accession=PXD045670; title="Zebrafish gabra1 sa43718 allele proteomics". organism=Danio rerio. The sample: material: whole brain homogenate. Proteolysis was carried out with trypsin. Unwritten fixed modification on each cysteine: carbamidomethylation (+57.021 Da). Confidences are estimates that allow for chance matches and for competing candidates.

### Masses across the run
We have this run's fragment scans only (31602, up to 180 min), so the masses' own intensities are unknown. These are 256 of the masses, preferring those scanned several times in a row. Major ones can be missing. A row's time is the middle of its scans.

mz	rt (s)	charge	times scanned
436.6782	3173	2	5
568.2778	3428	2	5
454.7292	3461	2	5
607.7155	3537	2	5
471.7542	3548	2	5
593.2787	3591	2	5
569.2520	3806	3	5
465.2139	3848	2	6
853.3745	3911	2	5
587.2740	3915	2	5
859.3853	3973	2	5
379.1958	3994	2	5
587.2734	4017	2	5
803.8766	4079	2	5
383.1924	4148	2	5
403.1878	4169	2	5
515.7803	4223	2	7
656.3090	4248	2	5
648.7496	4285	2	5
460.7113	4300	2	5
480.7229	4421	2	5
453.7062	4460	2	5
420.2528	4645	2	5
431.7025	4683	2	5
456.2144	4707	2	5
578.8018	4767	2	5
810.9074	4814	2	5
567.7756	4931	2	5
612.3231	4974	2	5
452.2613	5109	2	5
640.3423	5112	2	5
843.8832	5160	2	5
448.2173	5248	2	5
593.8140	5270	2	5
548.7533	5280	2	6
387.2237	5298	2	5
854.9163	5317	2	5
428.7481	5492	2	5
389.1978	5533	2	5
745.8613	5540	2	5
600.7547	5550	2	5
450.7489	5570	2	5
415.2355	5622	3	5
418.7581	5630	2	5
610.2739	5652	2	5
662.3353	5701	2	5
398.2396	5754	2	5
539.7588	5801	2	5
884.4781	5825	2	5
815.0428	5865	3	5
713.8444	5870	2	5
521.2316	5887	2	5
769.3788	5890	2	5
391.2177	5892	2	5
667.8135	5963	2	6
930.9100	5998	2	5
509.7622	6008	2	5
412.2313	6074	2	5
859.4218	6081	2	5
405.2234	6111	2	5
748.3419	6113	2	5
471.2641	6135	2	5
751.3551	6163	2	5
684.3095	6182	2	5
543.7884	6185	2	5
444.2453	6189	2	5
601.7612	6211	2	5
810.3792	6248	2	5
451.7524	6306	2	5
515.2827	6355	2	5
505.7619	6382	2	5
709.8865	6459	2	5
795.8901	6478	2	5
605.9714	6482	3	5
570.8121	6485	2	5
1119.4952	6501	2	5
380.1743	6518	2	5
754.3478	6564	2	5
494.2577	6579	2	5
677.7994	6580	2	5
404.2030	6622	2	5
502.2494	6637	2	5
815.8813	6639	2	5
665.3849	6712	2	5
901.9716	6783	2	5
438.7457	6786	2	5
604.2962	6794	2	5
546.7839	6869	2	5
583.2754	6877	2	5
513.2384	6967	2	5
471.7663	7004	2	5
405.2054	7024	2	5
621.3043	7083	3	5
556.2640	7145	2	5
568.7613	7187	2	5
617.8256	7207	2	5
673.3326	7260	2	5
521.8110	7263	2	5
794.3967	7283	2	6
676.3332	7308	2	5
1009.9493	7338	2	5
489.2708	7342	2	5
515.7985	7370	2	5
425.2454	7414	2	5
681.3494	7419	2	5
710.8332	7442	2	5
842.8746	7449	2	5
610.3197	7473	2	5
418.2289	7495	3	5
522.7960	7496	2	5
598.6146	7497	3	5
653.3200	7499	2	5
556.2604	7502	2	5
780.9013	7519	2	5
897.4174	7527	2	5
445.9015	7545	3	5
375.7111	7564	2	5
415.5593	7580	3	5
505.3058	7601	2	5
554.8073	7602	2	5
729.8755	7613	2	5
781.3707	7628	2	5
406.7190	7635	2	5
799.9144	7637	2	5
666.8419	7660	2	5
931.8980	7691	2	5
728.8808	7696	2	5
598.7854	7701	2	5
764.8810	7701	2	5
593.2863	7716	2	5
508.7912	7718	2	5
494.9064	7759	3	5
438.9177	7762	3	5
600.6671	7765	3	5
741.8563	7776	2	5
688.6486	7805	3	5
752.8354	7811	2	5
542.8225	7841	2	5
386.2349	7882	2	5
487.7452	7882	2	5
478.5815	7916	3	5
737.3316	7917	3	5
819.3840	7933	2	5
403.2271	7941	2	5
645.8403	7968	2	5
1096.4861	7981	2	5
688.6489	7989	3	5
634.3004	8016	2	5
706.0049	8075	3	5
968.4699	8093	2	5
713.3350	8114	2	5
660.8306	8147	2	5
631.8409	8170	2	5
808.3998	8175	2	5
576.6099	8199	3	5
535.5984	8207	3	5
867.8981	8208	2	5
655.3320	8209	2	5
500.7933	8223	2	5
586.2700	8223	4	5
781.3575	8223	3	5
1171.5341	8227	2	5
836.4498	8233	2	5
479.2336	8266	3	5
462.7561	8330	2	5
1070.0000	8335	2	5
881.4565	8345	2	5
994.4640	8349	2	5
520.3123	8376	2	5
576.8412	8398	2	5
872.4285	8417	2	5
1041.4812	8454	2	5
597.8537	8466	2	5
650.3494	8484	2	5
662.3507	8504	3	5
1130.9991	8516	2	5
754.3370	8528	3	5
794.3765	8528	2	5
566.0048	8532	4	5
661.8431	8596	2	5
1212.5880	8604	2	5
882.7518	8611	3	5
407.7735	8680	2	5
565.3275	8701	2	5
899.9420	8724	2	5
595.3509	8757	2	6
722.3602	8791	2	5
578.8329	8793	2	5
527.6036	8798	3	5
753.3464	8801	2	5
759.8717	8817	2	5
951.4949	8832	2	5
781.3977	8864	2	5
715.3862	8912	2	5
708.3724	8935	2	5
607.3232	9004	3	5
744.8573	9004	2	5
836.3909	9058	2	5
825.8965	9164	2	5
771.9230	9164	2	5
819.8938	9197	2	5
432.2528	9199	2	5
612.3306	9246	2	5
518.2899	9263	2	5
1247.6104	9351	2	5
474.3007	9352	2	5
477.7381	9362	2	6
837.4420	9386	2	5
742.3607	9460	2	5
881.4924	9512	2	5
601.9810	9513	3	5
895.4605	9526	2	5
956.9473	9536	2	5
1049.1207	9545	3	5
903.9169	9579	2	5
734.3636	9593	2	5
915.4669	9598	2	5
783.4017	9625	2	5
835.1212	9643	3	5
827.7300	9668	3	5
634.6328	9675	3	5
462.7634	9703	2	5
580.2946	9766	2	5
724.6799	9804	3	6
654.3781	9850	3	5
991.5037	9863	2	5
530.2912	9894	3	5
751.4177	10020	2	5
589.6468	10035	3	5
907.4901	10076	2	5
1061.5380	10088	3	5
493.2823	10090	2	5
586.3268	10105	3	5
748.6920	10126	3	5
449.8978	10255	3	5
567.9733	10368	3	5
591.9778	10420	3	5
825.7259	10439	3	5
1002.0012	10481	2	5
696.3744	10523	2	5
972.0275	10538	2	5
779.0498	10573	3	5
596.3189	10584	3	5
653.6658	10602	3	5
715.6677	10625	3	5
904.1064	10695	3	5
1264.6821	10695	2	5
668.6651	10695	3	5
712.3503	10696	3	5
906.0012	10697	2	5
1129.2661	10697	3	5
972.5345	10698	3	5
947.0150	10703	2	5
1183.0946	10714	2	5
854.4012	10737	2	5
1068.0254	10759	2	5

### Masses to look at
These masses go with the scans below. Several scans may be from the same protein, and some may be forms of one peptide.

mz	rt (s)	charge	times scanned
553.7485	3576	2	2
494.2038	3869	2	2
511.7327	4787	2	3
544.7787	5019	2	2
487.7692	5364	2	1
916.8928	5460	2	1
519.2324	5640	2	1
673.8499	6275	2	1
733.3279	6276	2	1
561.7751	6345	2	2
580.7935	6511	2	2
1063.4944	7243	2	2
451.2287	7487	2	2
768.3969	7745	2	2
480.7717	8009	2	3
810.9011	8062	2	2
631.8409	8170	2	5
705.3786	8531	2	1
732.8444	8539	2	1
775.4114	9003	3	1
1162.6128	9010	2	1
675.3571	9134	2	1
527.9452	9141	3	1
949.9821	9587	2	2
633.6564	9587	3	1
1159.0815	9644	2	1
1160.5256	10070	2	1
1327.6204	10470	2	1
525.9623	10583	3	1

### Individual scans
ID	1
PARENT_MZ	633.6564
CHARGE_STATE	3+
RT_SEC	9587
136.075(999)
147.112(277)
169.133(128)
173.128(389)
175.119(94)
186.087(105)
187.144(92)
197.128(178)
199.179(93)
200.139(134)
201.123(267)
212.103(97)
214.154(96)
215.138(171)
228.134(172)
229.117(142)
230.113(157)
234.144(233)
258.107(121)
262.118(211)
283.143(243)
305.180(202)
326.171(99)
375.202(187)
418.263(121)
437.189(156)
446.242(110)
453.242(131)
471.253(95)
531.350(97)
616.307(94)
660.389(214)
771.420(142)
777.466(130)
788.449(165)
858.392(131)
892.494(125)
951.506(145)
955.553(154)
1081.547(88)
Suggested sequence: QITQYGQEYQELLASK [near certain]
Peaks accounted for: 136.075 = imm. Y; 147.112 = y1; 186.087 = int. GQ; 187.144 = int. IT-CO; 197.128 = int. IT-H2O; 201.123 = y4-NH3(2+); 212.103 = int. TQ-H2O; 214.154 = a2; 215.138 = int. IT; 230.113 = int. TQ; 234.144 = y2; 258.107 = int. QE; 305.180 = y3; 326.171 = b3-NH3; 418.263 = y4; 453.242 = b4-H2O; 471.253 = b4; 531.350 = y5; 616.307 = b5-H2O; 660.389 = y6; 771.420 = y7-NH3; 788.449 = y7; 951.506 = y8

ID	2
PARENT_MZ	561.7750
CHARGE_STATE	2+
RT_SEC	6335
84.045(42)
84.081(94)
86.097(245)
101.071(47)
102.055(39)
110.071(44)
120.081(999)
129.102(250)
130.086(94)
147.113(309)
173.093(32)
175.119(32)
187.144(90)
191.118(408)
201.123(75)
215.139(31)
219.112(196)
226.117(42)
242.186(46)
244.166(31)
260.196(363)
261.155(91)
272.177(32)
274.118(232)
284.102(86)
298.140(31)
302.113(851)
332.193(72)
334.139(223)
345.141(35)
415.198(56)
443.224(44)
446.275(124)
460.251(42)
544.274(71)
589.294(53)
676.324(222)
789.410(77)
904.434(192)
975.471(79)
Suggested sequence: FADLSEQANK [near certain]
Peaks accounted for: 84.045 = imm. E-H2O; 84.081 = imm. K-NH3; 86.097 = imm. L/I; 101.071 = imm. Q; 102.055 = imm. E; 120.081 = imm. F; 129.102 = y1-H2O; 130.086 = y1-NH3; 147.113 = y1; 191.118 = a2; 201.123 = int. LS; 219.112 = b2; 261.155 = y2; 332.193 = y3; 334.139 = b3; 345.141 = int. SEQ; 443.224 = y4-NH3; 460.251 = y4; 589.294 = y5; 676.324 = y6; 789.410 = y7; 904.434 = y8; 975.471 = y9

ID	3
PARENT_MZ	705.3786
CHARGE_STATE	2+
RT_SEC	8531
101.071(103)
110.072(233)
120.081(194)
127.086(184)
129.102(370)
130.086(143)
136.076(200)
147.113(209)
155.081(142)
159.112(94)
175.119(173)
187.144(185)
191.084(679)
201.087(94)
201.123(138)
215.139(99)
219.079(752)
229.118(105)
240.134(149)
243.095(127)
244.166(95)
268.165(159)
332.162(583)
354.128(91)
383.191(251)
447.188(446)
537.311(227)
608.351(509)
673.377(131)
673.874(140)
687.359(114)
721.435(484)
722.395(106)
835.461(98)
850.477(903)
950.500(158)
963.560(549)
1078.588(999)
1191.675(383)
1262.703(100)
Suggested sequence: M[Oxidation]ALDIEIAAYRK [near certain]
Peaks accounted for: 129.102 = y1-H2O; 130.086 = y1-NH3; 136.076 = imm. Y; 147.113 = y1; 155.081 = b2-CH4SO; 191.084 = a2; 201.123 = int. LD-CO; 219.079 = b2; 229.118 = int. LD; 268.165 = b3-CH4SO; 332.162 = b3; 383.191 = b4-CH4SO; 447.188 = b4; 537.311 = y4; 608.351 = y5; 673.377 = prec-CH4SO(2+); 673.874 = prec-CH4SO(2+) M+1; 721.435 = y6; 850.477 = y7; 963.560 = y8; 1078.588 = y9; 1191.675 = y10; 1262.703 = y11

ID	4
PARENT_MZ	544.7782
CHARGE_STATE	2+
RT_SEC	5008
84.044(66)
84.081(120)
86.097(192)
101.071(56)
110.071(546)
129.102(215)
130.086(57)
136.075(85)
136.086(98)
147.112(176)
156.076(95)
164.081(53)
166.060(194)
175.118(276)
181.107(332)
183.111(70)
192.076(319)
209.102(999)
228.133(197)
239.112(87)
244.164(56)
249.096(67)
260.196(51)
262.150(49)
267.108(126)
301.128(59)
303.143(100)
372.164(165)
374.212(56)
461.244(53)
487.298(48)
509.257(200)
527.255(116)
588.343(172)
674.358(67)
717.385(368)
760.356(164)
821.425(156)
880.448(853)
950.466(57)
Suggested sequence: AHYETLAQR [near certain]
Peaks accounted for: 84.044 = imm. E-H2O; 86.097 = imm. L/I; 101.071 = imm. Q; 110.071 = imm. H; 136.075 = imm. Y; 175.118 = y1; 181.107 = a2; 209.102 = b2; 301.128 = int. HY; 372.164 = b3; 374.212 = y3; 487.298 = y4; 509.257 = y8(2+); 588.343 = y5; 717.385 = y6; 880.448 = y7

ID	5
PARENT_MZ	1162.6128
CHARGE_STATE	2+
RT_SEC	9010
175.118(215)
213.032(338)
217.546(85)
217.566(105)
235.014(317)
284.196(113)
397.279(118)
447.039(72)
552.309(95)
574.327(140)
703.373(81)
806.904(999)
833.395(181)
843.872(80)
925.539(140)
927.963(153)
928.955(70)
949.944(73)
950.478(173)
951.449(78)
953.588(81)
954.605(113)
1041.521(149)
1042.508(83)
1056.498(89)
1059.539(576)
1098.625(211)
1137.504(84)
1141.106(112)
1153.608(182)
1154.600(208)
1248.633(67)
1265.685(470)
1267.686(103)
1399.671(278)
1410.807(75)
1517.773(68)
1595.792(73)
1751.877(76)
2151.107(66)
Suggested sequence: VAIIVTDGRPQDQVEEVSAAAR [very likely]
Peaks accounted for: 175.118 = y1; 284.196 = b3; 397.279 = b4; 574.327 = y6; 703.373 = y7; 806.904 = y15(2+); 925.539 = b9; 1041.521 = y10-H2O; 1042.508 = y10-NH3; 1059.539 = y10; 1153.608 = prec-H2O(2+); 1265.685 = b12; 1399.671 = y13; 1595.792 = y15-NH3

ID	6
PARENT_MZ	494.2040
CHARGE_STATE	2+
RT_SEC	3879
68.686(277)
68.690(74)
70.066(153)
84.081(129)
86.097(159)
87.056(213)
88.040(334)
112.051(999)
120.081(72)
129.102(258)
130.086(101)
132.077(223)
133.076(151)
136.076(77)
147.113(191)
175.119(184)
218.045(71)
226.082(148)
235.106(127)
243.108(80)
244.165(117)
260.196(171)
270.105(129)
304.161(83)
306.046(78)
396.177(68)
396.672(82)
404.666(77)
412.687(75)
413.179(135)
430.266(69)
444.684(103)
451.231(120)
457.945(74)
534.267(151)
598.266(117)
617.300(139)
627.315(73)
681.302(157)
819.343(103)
Suggested sequence: NQM[Oxidation]M[Oxidation]FER [near certain]
Peaks accounted for: 87.056 = a1; 120.081 = imm. F; 175.119 = y1; 226.082 = b2-NH3; 243.108 = b2; 304.161 = y2; 451.231 = y3; 534.267 = y4-CH4SO; 598.266 = y4; 681.302 = y5-CH4SO

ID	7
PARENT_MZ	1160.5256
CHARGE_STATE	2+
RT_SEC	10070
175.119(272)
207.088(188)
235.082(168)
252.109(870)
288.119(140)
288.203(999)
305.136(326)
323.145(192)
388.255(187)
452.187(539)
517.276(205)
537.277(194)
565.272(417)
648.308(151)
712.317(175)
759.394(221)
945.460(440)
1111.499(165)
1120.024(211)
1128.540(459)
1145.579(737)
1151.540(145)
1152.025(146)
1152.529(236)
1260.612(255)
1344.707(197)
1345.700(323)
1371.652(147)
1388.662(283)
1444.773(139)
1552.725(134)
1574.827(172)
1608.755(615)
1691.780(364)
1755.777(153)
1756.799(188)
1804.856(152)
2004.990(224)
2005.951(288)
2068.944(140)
Suggested sequence: HNAEIM[Oxidation]GYQDSIGELENDLR [near certain]
Peaks accounted for: 175.119 = y1; 235.082 = b2-NH3; 252.109 = b2; 288.203 = y2; 305.136 = b3-H2O; 323.145 = b3; 452.187 = b4; 517.276 = y4; 537.277 = a5; 565.272 = b5; 648.308 = b6-CH4SO; 712.317 = b6; 759.394 = y6; 945.460 = y8; 1128.540 = y10-NH3; 1145.579 = y10; 1151.540 = prec-H2O(2+); 1152.025 = prec-NH3(2+); 1152.529 = prec-NH3(2+) M+1; 1260.612 = y11; 1371.652 = y12-NH3; 1388.662 = y12; 1608.755 = y14; 1691.780 = y15-CH4SO; 1755.777 = y15; 2068.944 = y18

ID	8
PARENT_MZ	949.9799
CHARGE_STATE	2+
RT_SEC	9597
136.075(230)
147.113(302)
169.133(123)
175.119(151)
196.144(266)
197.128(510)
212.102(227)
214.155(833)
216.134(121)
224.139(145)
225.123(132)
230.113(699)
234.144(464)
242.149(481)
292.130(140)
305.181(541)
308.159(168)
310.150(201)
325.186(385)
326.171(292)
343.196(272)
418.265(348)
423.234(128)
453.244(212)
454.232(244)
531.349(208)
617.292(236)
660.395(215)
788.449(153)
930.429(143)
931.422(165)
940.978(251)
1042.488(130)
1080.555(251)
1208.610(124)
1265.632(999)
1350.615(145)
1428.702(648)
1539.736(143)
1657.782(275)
Same neutral mass as scan 1, at another charge and at about the same time. The peaks in common include scan 1's y1, y2, y3, y4, y5, y6 and y7.
Suggested sequence: QITQYGQEYQELLASK [near certain]
Peaks accounted for: 136.075 = imm. Y; 147.113 = y1; 212.102 = int. TQ-H2O; 214.155 = a2; 216.134 = y2-H2O; 224.139 = b2-H2O; 225.123 = b2-NH3; 230.113 = int. TQ; 234.144 = y2; 242.149 = b2; 292.130 = int. QY; 305.181 = y3; 325.186 = b3-H2O; 326.171 = b3-NH3; 343.196 = b3; 418.265 = y4; 453.244 = b4-H2O; 454.232 = b4-NH3; 531.349 = y5; 617.292 = b5-NH3; 660.395 = y6; 788.449 = y7; 930.429 = b8-H2O; 931.422 = b8-NH3; 940.978 = prec-H2O(2+); 1080.555 = y9; 1208.610 = y10; 1265.632 = y11; 1428.702 = y12; 1539.736 = y13-NH3

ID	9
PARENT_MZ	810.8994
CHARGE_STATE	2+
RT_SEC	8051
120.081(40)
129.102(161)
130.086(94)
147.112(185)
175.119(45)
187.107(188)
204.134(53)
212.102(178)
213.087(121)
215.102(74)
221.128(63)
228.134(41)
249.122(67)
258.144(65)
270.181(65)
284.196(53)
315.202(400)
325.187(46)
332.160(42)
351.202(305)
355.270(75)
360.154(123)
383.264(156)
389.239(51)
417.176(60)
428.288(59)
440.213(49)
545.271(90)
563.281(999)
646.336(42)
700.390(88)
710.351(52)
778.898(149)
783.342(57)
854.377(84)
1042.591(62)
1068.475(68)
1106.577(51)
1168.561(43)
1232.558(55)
Suggested sequence: DVDNASM[Oxidation]VRLDLEK [very likely]
Peaks accounted for: 129.102 = y1-H2O; 130.086 = y1-NH3; 147.112 = y1; 187.107 = a2; 215.102 = b2; 258.144 = y2-H2O; 389.239 = y3; 646.336 = y11(2+); 778.898 = prec-CH4SO(2+); 1042.591 = y9-CH4SO; 1106.577 = y9; 1168.561 = b11-CH4SO; 1232.558 = b11
Further peaks fit a co-eluting peptide: LNPNIDVAAQNCYK (2+, m/z 810.40): 228.134 = b2; 325.187 = b3; 783.342 = y6; 854.377 = y7; 1068.475 = y9

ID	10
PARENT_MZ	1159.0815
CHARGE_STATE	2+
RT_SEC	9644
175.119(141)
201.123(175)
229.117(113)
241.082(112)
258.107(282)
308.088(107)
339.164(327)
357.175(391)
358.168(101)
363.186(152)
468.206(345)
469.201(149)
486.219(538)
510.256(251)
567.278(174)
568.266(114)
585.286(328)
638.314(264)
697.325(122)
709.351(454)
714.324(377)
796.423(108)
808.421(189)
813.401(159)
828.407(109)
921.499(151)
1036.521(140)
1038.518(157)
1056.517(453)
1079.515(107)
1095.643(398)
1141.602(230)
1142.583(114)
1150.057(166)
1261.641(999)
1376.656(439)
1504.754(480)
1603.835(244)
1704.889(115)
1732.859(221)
Suggested sequence: EVQEVEVKDPNELVAQFSEK [near certain]
Peaks accounted for: 201.123 = a2; 229.117 = b2; 258.107 = int. QE; 339.164 = b3-H2O; 357.175 = b3; 363.186 = y3; 468.206 = b4-H2O; 486.219 = b4; 510.256 = y4; 567.278 = b5-H2O; 568.266 = b5-NH3; 585.286 = b5; 638.314 = y5; 709.351 = y6; 714.324 = b6; 808.421 = y7; 813.401 = b7; 921.499 = y8; 1036.521 = y18-NH3(2+); 1038.518 = b9-H2O; 1056.517 = b9; 1150.057 = prec-H2O(2+); 1261.641 = y11; 1376.656 = y12; 1504.754 = y13; 1603.835 = y14; 1732.859 = y15

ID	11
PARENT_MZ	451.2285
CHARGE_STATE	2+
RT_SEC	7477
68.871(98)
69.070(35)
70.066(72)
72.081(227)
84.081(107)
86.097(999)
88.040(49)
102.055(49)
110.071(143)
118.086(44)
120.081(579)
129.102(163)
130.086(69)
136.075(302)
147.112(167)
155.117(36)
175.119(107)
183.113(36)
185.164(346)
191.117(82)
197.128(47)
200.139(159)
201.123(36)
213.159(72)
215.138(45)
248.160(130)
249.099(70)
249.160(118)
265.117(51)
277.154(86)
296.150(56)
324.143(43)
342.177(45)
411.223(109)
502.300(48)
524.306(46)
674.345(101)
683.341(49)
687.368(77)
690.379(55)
Suggested sequence: FAM[Oxidation]FIEK [very likely]
Peaks accounted for: 84.081 = imm. K-NH3; 86.097 = imm. L/I; 102.055 = imm. E; 120.081 = imm. F; 129.102 = y1-H2O; 130.086 = y1-NH3; 147.112 = y1; 191.117 = a2; 342.177 = y5(2+); 683.341 = y5; 690.379 = y6-CH4SO

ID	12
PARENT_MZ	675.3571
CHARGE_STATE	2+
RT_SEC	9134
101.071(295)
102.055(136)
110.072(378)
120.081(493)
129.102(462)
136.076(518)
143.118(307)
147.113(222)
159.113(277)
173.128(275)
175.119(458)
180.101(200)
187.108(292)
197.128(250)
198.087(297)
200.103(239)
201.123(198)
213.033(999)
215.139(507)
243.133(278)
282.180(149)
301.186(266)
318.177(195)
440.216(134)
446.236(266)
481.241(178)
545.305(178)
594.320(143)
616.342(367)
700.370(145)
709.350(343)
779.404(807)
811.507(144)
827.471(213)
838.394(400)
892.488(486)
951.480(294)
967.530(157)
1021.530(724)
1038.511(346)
Suggested sequence: ASGIEIYAVGVDR [near certain]
Peaks accounted for: 102.055 = imm. E; 136.076 = imm. Y; 175.119 = y1; 198.087 = b3-H2O; 440.216 = b5-H2O; 446.236 = y4; 545.305 = y5; 616.342 = y6; 779.404 = y7; 892.488 = y8; 1021.530 = y9

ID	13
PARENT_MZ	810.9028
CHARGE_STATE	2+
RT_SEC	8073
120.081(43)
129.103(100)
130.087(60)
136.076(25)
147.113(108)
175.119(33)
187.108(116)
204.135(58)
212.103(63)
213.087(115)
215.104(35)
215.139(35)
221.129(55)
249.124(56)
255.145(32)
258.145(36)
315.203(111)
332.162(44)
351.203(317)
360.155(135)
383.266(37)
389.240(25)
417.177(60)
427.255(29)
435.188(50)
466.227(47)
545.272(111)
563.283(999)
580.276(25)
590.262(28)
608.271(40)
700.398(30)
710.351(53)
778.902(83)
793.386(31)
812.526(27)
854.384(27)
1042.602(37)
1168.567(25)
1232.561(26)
The same precursor as scan 9 and at about the same time. The peaks in common include scan 9's b2, b11, y1 and y3.
Suggested sequence: DVDNASM[Oxidation]VRLDLEK [toss-up]
Peaks accounted for: 129.103 = y1-H2O; 130.087 = y1-NH3; 147.113 = y1; 187.108 = a2; 215.104 = b2; 258.145 = y2-H2O; 389.240 = y3; 608.271 = b11-NH3(2+); 778.902 = prec-CH4SO(2+); 1168.567 = b11-CH4SO; 1232.561 = b11

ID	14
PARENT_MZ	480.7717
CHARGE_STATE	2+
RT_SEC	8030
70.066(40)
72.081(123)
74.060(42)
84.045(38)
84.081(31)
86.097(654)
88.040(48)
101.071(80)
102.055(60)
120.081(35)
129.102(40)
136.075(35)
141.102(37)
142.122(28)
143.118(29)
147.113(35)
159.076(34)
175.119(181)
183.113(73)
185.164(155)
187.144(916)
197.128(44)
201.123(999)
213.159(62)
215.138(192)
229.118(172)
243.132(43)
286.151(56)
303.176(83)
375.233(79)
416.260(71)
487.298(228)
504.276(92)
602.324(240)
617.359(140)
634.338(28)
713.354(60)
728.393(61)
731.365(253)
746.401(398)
Suggested sequence: TIEIESLR [near certain]
Peaks accounted for: 74.060 = a1; 84.045 = imm. E-H2O; 86.097 = imm. L/I; 102.055 = imm. E; 175.119 = y1; 183.113 = int. SL-H2O; 187.144 = a2; 197.128 = b2-H2O; 201.123 = int. SL; 215.138 = b2; 243.132 = int. IE; 375.233 = y3; 504.276 = y4; 617.359 = y5; 728.393 = y6-H2O; 746.401 = y6
Further peaks fit a co-eluting peptide: DLEDALQR (2+, m/z 480.24): 229.118 = b2; 303.176 = y2; 416.260 = y3; 487.298 = y4; 602.324 = y5; 731.365 = y6

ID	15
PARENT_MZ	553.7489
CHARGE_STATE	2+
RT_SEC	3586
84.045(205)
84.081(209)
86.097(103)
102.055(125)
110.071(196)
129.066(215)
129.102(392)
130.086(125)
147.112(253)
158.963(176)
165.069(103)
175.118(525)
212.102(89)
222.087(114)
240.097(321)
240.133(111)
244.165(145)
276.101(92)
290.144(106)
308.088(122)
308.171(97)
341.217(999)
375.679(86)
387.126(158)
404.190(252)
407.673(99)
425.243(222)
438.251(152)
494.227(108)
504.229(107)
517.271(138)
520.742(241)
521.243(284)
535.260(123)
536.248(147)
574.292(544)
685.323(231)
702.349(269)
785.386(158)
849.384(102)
Suggested sequence: EQM[Oxidation]QGLNDR [near certain]
Peaks accounted for: 84.045 = imm. E-H2O; 86.097 = imm. L/I; 102.055 = a1; 175.118 = y1; 240.097 = b2-H2O; 290.144 = y2; 404.190 = y3; 517.271 = y4; 574.292 = y5; 685.323 = y6-NH3; 702.349 = y6; 785.386 = y7-CH4SO; 849.384 = y7

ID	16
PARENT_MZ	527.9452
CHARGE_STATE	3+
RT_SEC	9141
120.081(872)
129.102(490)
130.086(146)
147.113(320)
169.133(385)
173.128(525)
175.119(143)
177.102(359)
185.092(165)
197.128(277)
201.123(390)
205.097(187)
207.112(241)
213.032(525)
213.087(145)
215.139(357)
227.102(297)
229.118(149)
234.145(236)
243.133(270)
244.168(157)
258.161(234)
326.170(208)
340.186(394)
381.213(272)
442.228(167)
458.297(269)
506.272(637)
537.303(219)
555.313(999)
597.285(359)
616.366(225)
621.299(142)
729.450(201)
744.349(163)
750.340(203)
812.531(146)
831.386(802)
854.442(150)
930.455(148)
Suggested sequence: KSPEIPVSFSEFSK [near certain]
Peaks accounted for: 120.081 = imm. F; 129.102 = y1-H2O; 130.086 = y1-NH3; 147.113 = y1; 234.145 = y2; 340.186 = int. PEI; 381.213 = y3; 442.228 = b4; 537.303 = b5-H2O; 555.313 = b5; 597.285 = y5; 744.349 = y6; 831.386 = y7; 930.455 = y8

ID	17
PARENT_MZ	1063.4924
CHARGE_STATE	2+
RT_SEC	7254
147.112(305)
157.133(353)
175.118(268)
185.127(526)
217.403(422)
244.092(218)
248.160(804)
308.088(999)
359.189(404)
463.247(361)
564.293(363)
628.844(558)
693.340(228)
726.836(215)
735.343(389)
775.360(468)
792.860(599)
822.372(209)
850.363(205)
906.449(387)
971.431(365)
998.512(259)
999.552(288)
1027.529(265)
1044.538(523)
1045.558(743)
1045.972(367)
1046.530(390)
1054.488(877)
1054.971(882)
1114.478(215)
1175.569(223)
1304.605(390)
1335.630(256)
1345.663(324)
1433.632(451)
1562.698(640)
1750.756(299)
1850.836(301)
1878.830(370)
Suggested sequence: AIIEDDQARYEEETSQTK [very likely]
Peaks accounted for: 147.112 = y1; 157.133 = a2; 185.127 = b2; 244.092 = int. DQ; 248.160 = y2; 359.189 = y3-NH3; 463.247 = y4; 564.293 = y5; 693.340 = y6; 726.836 = y12-NH3(2+); 735.343 = y12(2+); 792.860 = y13(2+); 822.372 = y7; 850.363 = y14(2+); 971.431 = y16(2+); 1054.488 = prec-H2O(2+); 1054.971 = prec-NH3(2+); 1114.478 = y9; 1175.569 = b10; 1304.605 = b11; 1433.632 = b12; 1562.698 = b13; 1750.756 = b15; 1850.836 = a16; 1878.830 = b16

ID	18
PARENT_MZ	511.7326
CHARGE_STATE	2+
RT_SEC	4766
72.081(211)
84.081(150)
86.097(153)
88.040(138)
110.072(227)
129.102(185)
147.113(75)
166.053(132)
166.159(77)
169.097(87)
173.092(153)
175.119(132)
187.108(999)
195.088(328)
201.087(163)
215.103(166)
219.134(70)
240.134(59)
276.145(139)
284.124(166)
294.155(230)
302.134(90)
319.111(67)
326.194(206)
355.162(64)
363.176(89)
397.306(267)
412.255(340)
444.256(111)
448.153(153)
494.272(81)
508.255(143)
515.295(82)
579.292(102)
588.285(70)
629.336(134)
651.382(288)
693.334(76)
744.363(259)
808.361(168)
Suggested sequence: DVDNASM[Oxidation]VR [near certain]
Peaks accounted for: 72.081 = imm. V; 88.040 = a1; 175.119 = y1; 187.108 = a2; 215.103 = b2; 302.134 = a3; 444.256 = y4-CH4SO; 508.255 = y4; 515.295 = y5-CH4SO; 579.292 = y5; 629.336 = y6-CH4SO; 693.334 = y6; 744.363 = y7-CH4SO; 808.361 = y7

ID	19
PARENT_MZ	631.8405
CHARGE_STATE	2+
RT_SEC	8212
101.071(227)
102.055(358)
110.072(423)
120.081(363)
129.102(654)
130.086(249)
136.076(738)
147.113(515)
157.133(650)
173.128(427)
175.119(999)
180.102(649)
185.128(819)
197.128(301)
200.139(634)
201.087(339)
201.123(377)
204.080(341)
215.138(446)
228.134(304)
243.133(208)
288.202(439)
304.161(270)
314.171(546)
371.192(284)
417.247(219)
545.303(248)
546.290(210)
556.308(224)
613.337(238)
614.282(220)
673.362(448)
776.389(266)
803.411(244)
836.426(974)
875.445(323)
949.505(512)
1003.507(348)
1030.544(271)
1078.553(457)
Suggested sequence: LAELYQQEIR [near certain]
Peaks accounted for: 101.071 = imm. Q; 102.055 = imm. E; 136.076 = imm. Y; 157.133 = a2; 175.119 = y1; 185.128 = b2; 201.087 = int. AE; 215.138 = int. EL-CO; 243.133 = int. EL; 288.202 = y2; 314.171 = b3; 371.192 = int. QEI; 417.247 = y3; 545.303 = y4; 673.362 = y5; 836.426 = y6; 949.505 = y7; 1078.553 = y8

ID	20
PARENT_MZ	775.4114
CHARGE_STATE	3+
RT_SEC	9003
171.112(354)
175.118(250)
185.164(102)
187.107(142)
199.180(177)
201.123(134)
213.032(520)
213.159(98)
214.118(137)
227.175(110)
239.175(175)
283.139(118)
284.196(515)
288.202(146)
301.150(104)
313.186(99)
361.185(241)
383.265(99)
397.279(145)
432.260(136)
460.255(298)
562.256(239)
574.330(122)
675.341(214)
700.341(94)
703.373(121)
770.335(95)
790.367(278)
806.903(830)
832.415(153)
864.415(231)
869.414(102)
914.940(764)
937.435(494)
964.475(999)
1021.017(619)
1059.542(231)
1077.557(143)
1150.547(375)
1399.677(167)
The same neutral mass as scan 5, at another charge and at about the same time. Recurring here: scan 5's b3, b4, y1, y6, y7, y10, y13 and y15(2+).
Suggested sequence: VAIIVTDGRPQDQVEEVSAAAR [near certain]
Peaks accounted for: 171.112 = b2; 175.118 = y1; 185.164 = int. IV-CO; 187.107 = int. VS; 199.180 = int. II-CO; 201.123 = int. VT; 213.159 = int. IV; 214.118 = int. AAA; 227.175 = int. II; 284.196 = b3; 301.150 = int. SAAA; 397.279 = b4; 574.330 = y6; 700.341 = y13(2+); 703.373 = y7; 806.903 = y15(2+); 832.415 = y8; 864.415 = y16(2+); 914.940 = y17(2+); 964.475 = y18(2+); 1021.017 = y19(2+); 1059.542 = y10; 1077.557 = y20(2+); 1399.677 = y13

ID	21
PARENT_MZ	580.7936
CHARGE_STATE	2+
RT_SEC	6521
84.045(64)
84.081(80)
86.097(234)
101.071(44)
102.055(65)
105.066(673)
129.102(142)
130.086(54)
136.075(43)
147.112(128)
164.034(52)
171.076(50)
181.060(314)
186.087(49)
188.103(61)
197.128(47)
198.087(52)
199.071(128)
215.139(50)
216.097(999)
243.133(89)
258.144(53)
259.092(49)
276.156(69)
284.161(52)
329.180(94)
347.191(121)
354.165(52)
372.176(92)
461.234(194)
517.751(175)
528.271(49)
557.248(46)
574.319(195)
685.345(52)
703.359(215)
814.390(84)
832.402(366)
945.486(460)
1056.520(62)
Suggested sequence: SQLEELNAEK [near certain]
Peaks accounted for: 84.045 = imm. E-H2O; 84.081 = imm. K-NH3; 86.097 = imm. L/I; 101.071 = imm. Q; 102.055 = imm. E; 129.102 = y1-H2O; 130.086 = y1-NH3; 147.112 = y1; 186.087 = int. NA; 188.103 = a2; 198.087 = b2-H2O; 199.071 = b2-NH3; 215.139 = int. LE-CO; 216.097 = b2; 243.133 = int. LE; 258.144 = y2-H2O; 259.092 = int. EE; 276.156 = y2; 329.180 = b3; 347.191 = y3; 354.165 = int. LEE-H2O; 372.176 = int. LEE; 461.234 = y4; 528.271 = y9-H2O(2+); 574.319 = y5; 685.345 = y6-H2O; 703.359 = y6; 814.390 = b7; 832.402 = y7; 945.486 = y8; 1056.520 = y9-NH3

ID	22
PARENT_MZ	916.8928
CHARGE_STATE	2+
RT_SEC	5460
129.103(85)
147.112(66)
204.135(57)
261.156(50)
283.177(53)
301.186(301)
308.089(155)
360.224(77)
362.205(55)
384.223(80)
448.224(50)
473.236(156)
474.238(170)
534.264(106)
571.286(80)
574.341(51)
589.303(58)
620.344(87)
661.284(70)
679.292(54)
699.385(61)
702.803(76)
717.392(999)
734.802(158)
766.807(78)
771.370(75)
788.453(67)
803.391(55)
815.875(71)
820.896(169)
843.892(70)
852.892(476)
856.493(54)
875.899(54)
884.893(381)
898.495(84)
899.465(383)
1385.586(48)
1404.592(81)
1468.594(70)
Suggested sequence: VRYDQEM[Dioxidation]MHYM[Oxidation]PGK [long shot] / VRYDQEMM[Dioxidation]HYM[Oxidation]PGK [long shot]
Peaks accounted for, assuming the first: 129.103 = y1-H2O; 147.112 = y1; 204.135 = y2; 283.177 = y3-H2O; 301.186 = y3; 384.223 = y4-CH4SO; 448.224 = y4; 534.264 = b4; 766.807 = b11(2+); 884.893 = prec-CH4SO(2+); 1385.586 = b10; 1468.594 = b11-CH4SO

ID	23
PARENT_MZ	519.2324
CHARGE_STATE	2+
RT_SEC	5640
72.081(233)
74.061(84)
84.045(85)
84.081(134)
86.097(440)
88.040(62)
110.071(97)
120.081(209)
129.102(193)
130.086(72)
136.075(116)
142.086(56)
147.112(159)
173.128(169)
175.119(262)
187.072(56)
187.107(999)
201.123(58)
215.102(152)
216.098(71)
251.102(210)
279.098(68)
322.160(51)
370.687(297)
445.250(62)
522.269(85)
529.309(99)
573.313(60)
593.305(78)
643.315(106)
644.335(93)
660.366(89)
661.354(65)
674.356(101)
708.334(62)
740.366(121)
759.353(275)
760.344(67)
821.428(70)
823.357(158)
Suggested sequence: DVDDATM[Oxidation]VR [near certain]
Peaks accounted for: 72.081 = imm. V; 74.061 = imm. T; 88.040 = a1; 175.119 = y1; 187.107 = a2; 215.102 = b2; 522.269 = y4; 529.309 = y5-CH4SO; 593.305 = y5; 644.335 = y6-CH4SO; 708.334 = y6; 823.357 = y7

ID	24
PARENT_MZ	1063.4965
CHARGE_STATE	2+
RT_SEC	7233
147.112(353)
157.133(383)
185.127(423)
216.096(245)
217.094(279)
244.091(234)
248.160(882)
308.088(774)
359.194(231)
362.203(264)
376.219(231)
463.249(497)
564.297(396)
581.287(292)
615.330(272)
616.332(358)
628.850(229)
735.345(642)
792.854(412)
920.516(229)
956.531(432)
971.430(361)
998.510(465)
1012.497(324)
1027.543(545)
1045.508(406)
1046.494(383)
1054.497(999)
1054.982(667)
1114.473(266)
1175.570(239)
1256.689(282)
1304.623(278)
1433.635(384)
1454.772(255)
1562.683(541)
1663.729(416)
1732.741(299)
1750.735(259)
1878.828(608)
The same precursor as scan 17 and at about the same time. Shared peaks include scan 17's y1, y2, y4, y5, y9, y12(2+), y13(2+) and y16(2+).
Suggested sequence: AIIEDDQARYEEETSQTK [near certain]
Peaks accounted for: 147.112 = y1; 157.133 = a2; 185.127 = b2; 216.096 = int. SQ; 244.091 = int. DQ; 248.160 = y2; 359.194 = y3-NH3; 376.219 = y3; 463.249 = y4; 564.297 = y5; 735.345 = y12(2+); 792.854 = y13(2+); 971.430 = y16(2+); 1012.497 = b9; 1054.497 = prec-H2O(2+); 1054.982 = prec-NH3(2+); 1114.473 = y9; 1175.570 = b10; 1304.623 = b11; 1433.635 = b12; 1562.683 = b13; 1663.729 = b14; 1732.741 = b15-H2O; 1750.735 = b15; 1878.828 = b16

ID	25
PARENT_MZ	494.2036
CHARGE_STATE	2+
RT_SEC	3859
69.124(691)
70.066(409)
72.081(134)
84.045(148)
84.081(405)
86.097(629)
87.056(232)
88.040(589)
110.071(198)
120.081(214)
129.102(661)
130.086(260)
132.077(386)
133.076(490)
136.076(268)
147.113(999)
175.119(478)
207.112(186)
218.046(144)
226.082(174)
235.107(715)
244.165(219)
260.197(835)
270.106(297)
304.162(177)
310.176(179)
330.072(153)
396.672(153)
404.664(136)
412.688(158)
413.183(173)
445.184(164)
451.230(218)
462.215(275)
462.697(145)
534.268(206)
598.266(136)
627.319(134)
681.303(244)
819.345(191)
The same precursor as scan 6 and at about the same time. Shared peaks include scan 6's y1, y2, y3 and y4.
Suggested sequence: NQM[Oxidation]M[Oxidation]FER [very likely]
Peaks accounted for: 84.045 = imm. E-H2O; 87.056 = a1; 120.081 = imm. F; 175.119 = y1; 226.082 = b2-NH3; 304.162 = y2; 451.230 = y3; 534.268 = y4-CH4SO; 598.266 = y4; 681.303 = y5-CH4SO

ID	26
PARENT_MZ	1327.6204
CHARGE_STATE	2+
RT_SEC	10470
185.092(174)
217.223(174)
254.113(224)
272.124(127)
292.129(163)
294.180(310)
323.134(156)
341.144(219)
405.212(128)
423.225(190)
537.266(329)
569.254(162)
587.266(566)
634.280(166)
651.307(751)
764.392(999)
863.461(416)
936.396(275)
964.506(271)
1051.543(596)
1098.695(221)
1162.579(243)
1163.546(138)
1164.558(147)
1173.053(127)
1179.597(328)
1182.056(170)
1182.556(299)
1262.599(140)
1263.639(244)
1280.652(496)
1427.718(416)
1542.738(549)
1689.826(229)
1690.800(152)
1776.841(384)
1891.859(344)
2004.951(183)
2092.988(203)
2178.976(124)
Suggested sequence: SGFPSSSLDSFDFTQSTVLNNEFK [near certain]
Peaks accounted for: 185.092 = int. PS; 254.113 = int. PSS-H2O; 272.124 = int. PSS; 292.129 = b3; 294.180 = y2; 405.212 = y3-H2O; 423.225 = y3; 537.266 = y4; 587.266 = int. PSSSLD; 634.280 = y5-NH3; 651.307 = y5; 764.392 = y6; 863.461 = y7; 964.506 = y8; 1051.543 = y9; 1162.579 = y10-NH3; 1173.053 = y21-H2O(2+); 1179.597 = y10; 1182.056 = y21(2+); 1182.556 = y21(2+) M+1; 1280.652 = y11; 1427.718 = y12; 1542.738 = y13; 1689.826 = y14; 1776.841 = y15; 1891.859 = y16; 2004.951 = y17

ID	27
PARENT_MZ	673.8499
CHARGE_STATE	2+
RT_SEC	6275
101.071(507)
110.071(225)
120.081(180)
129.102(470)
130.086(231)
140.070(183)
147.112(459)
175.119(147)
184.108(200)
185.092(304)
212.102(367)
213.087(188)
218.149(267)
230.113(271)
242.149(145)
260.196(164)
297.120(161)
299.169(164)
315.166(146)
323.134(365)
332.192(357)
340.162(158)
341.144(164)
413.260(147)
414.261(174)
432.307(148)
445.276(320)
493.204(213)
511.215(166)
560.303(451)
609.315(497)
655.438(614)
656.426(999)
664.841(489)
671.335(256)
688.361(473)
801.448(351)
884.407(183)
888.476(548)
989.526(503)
Suggested sequence: QTQTSIQDLNAK [near certain]
Peaks accounted for: 101.071 = a1; 129.102 = y1-H2O; 130.086 = y1-NH3; 147.112 = y1; 212.102 = b2-H2O; 213.087 = b2-NH3; 218.149 = y2; 230.113 = b2; 242.149 = int. IQ; 299.169 = int. LNA; 315.166 = y3-NH3; 332.192 = y3; 340.162 = b3-H2O; 341.144 = b3-NH3; 445.276 = y4; 560.303 = y5; 664.841 = prec-H2O(2+); 671.335 = y6-NH3; 688.361 = y6; 801.448 = y7; 884.407 = b8-H2O; 888.476 = y8; 989.526 = y9

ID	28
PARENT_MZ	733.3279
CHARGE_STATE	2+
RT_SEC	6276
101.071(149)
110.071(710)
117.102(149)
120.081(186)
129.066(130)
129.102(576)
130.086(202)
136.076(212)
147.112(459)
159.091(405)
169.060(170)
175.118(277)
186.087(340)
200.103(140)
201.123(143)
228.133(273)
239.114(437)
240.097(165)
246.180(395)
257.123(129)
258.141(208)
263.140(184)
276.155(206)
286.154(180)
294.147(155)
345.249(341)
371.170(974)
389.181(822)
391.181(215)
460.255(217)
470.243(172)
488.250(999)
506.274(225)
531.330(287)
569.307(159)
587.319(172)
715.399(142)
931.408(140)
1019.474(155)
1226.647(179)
Suggested sequence: GQEEQQEFVDEK [very likely]
Peaks accounted for: 101.071 = imm. Q; 120.081 = imm. F; 129.102 = y1-H2O; 130.086 = y1-NH3; 147.112 = y1; 169.060 = b2-NH3; 186.087 = b2; 258.141 = y2-H2O; 276.155 = y2; 391.181 = y3

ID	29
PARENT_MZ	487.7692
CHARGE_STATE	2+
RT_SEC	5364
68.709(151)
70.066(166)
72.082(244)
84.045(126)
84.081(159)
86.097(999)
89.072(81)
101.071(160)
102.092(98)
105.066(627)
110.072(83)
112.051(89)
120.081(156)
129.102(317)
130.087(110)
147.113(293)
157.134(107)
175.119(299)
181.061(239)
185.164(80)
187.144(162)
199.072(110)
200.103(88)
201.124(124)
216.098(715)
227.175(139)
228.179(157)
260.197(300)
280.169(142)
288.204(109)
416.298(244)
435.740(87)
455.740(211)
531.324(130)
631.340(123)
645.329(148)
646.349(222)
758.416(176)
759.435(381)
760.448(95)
Suggested sequence: SQLDDLRK [near certain]
Peaks accounted for: 84.045 = imm. Q-NH3; 84.081 = imm. K-NH3; 86.097 = imm. L/I; 101.071 = imm. Q; 129.102 = y1-H2O; 130.087 = y1-NH3; 147.113 = y1; 199.072 = b2-NH3; 216.098 = b2; 416.298 = y3; 435.740 = y7-NH3(2+); 531.324 = y4; 646.349 = y5; 759.435 = y6

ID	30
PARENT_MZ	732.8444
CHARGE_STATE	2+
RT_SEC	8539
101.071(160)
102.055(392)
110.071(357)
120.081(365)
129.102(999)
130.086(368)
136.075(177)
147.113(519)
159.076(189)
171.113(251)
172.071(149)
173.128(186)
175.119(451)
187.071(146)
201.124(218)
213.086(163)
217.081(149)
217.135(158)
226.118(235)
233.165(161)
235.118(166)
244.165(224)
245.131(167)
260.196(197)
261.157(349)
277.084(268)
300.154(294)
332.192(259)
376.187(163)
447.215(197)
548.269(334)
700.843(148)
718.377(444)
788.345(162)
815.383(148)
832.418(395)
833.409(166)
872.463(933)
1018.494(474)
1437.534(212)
Suggested sequence: LGEM[Oxidation]WNGLTDANK [near certain]
Peaks accounted for: 102.055 = imm. E; 129.102 = y1-H2O; 130.086 = y1-NH3; 147.113 = y1; 171.113 = b2; 261.157 = y2; 300.154 = b3; 332.192 = y3; 447.215 = y4; 548.269 = y5; 700.843 = prec-CH4SO(2+); 718.377 = y7; 815.383 = y8-NH3; 832.418 = y8; 1018.494 = y9

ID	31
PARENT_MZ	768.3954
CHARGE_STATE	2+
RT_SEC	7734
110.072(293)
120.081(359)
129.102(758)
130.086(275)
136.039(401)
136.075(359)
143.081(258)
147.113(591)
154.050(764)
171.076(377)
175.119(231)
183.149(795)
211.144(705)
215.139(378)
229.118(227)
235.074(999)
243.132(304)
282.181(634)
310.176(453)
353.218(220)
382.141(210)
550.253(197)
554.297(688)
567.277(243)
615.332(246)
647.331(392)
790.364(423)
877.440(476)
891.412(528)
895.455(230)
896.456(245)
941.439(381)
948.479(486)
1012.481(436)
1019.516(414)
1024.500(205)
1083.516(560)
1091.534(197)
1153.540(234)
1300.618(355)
Suggested sequence: IEPLAAGTM[Oxidation]TGM[Oxidation]AIK [very likely]
Peaks accounted for: 129.102 = y1-H2O; 130.086 = y1-NH3; 147.113 = y1; 215.139 = a2; 243.132 = b2; 282.181 = int. PLA; 353.218 = int. PLAA; 615.332 = y13-CH4SO(2+); 647.331 = y13(2+); 877.440 = y9-CH4SO; 941.439 = y9; 948.479 = y10-CH4SO; 1012.481 = y10; 1019.516 = y11-CH4SO; 1083.516 = y11

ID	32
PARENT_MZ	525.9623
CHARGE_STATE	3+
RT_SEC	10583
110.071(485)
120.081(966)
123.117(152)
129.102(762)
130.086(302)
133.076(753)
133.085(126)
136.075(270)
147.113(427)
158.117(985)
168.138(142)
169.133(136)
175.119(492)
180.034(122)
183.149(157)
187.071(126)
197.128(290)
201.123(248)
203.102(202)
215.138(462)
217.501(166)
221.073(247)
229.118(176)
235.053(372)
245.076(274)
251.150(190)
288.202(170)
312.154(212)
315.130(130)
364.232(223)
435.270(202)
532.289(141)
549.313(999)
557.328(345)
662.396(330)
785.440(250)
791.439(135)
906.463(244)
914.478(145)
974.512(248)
Suggested sequence: KVESLLDEINFLR [near certain]
Peaks accounted for: 120.081 = imm. F; 175.119 = y1; 288.202 = y2; 435.270 = y3; 532.289 = y4-NH3; 549.313 = y4; 557.328 = b5; 662.396 = y5; 785.440 = b7; 791.439 = y6; 906.463 = y7; 914.478 = b8

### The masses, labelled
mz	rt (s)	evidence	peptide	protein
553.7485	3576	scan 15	EQM[Oxidation]QGLNDR	inab
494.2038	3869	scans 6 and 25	NQM[Oxidation]M[Oxidation]FER	inab
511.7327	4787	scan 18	DVDNASM[Oxidation]VR	inab
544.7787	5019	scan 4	AHYETLAQR	si:dkey-183i3.5
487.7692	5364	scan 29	SQLDDLRK	si:dkey-183i3.5
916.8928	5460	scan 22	VRYDQEM[Dioxidation]MHYM[Oxidation]PGK (only a guess)	hmgb3a, if the peptide is right
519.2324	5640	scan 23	DVDDATM[Oxidation]VR	a variant or close relative of inab
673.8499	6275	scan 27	QTQTSIQDLNAK	matn3a
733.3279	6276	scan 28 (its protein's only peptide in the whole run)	GQEEQQEFVDEK	bysl (rests on one peptide)
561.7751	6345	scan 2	FADLSEQANK	inab
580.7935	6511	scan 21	SQLEELNAEK	inab
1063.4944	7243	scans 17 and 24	AIIEDDQARYEEETSQTK	si:dkey-183i3.5
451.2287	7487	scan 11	FAM[Oxidation]FIEK	inab
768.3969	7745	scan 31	IEPLAAGTM[Oxidation]TGM[Oxidation]AIK	matn3a
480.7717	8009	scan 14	TIEIESLR	inab
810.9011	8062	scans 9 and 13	DVDNASM[Oxidation]VRLDLEK	inab
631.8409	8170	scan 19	LAELYQQEIR	inab
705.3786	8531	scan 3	M[Oxidation]ALDIEIAAYRK	inab
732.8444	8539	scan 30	LGEM[Oxidation]WNGLTDANK	hmgb3a
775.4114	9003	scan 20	VAIIVTDGRPQDQVEEVSAAAR	matn3a
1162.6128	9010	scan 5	VAIIVTDGRPQDQVEEVSAAAR	matn3a
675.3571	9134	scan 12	ASGIEIYAVGVDR	matn3a
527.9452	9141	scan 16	KSPEIPVSFSEFSK	hmgb3a
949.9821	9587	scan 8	QITQYGQEYQELLASK	si:dkey-183i3.5
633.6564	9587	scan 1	QITQYGQEYQELLASK	si:dkey-183i3.5
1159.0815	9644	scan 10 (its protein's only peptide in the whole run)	EVQEVEVKDPNELVAQFSEK	sap30bp (rests on one peptide)
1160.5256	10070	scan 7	HNAEIM[Oxidation]GYQDSIGELENDLR	inab
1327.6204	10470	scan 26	SGFPSSSLDSFDFTQSTVLNNEFK	inab
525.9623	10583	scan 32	KVESLLDEINFLR	inab

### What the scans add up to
- Scans 1, 4, 8, 17, 24 and 29: 4 peptides of Uncharacterized protein LOC566445 (si:dkey-183i3.5, A0AB13A9X0). These scans cover residues 240-257, 339-347 and 432-455 of its 589 residues.
- Scans 2, 3, 6, 7, 9, 11, 14, 15, 18, 19, 21, 23, 25, 26 and 32: 14 peptides of Internexin neuronal intermediate filament protein, alpha b (inab, F1Q8F1) or of its close relatives. Scan 13 may belong here too.
- Scans 5, 12, 20, 27 and 31: 4 peptides of Matn3a protein (matn3a, Q68EK6). These scans cover residues 134-148, 171-205 and 308-319 of its 337 residues.
- Scans 16 and 30: 2 peptides of High mobility group box 3a (hmgb3a, F1QGP8). These scans cover residues 30-43 and 126-138 of its 213 residues. Scan 22 may belong here too.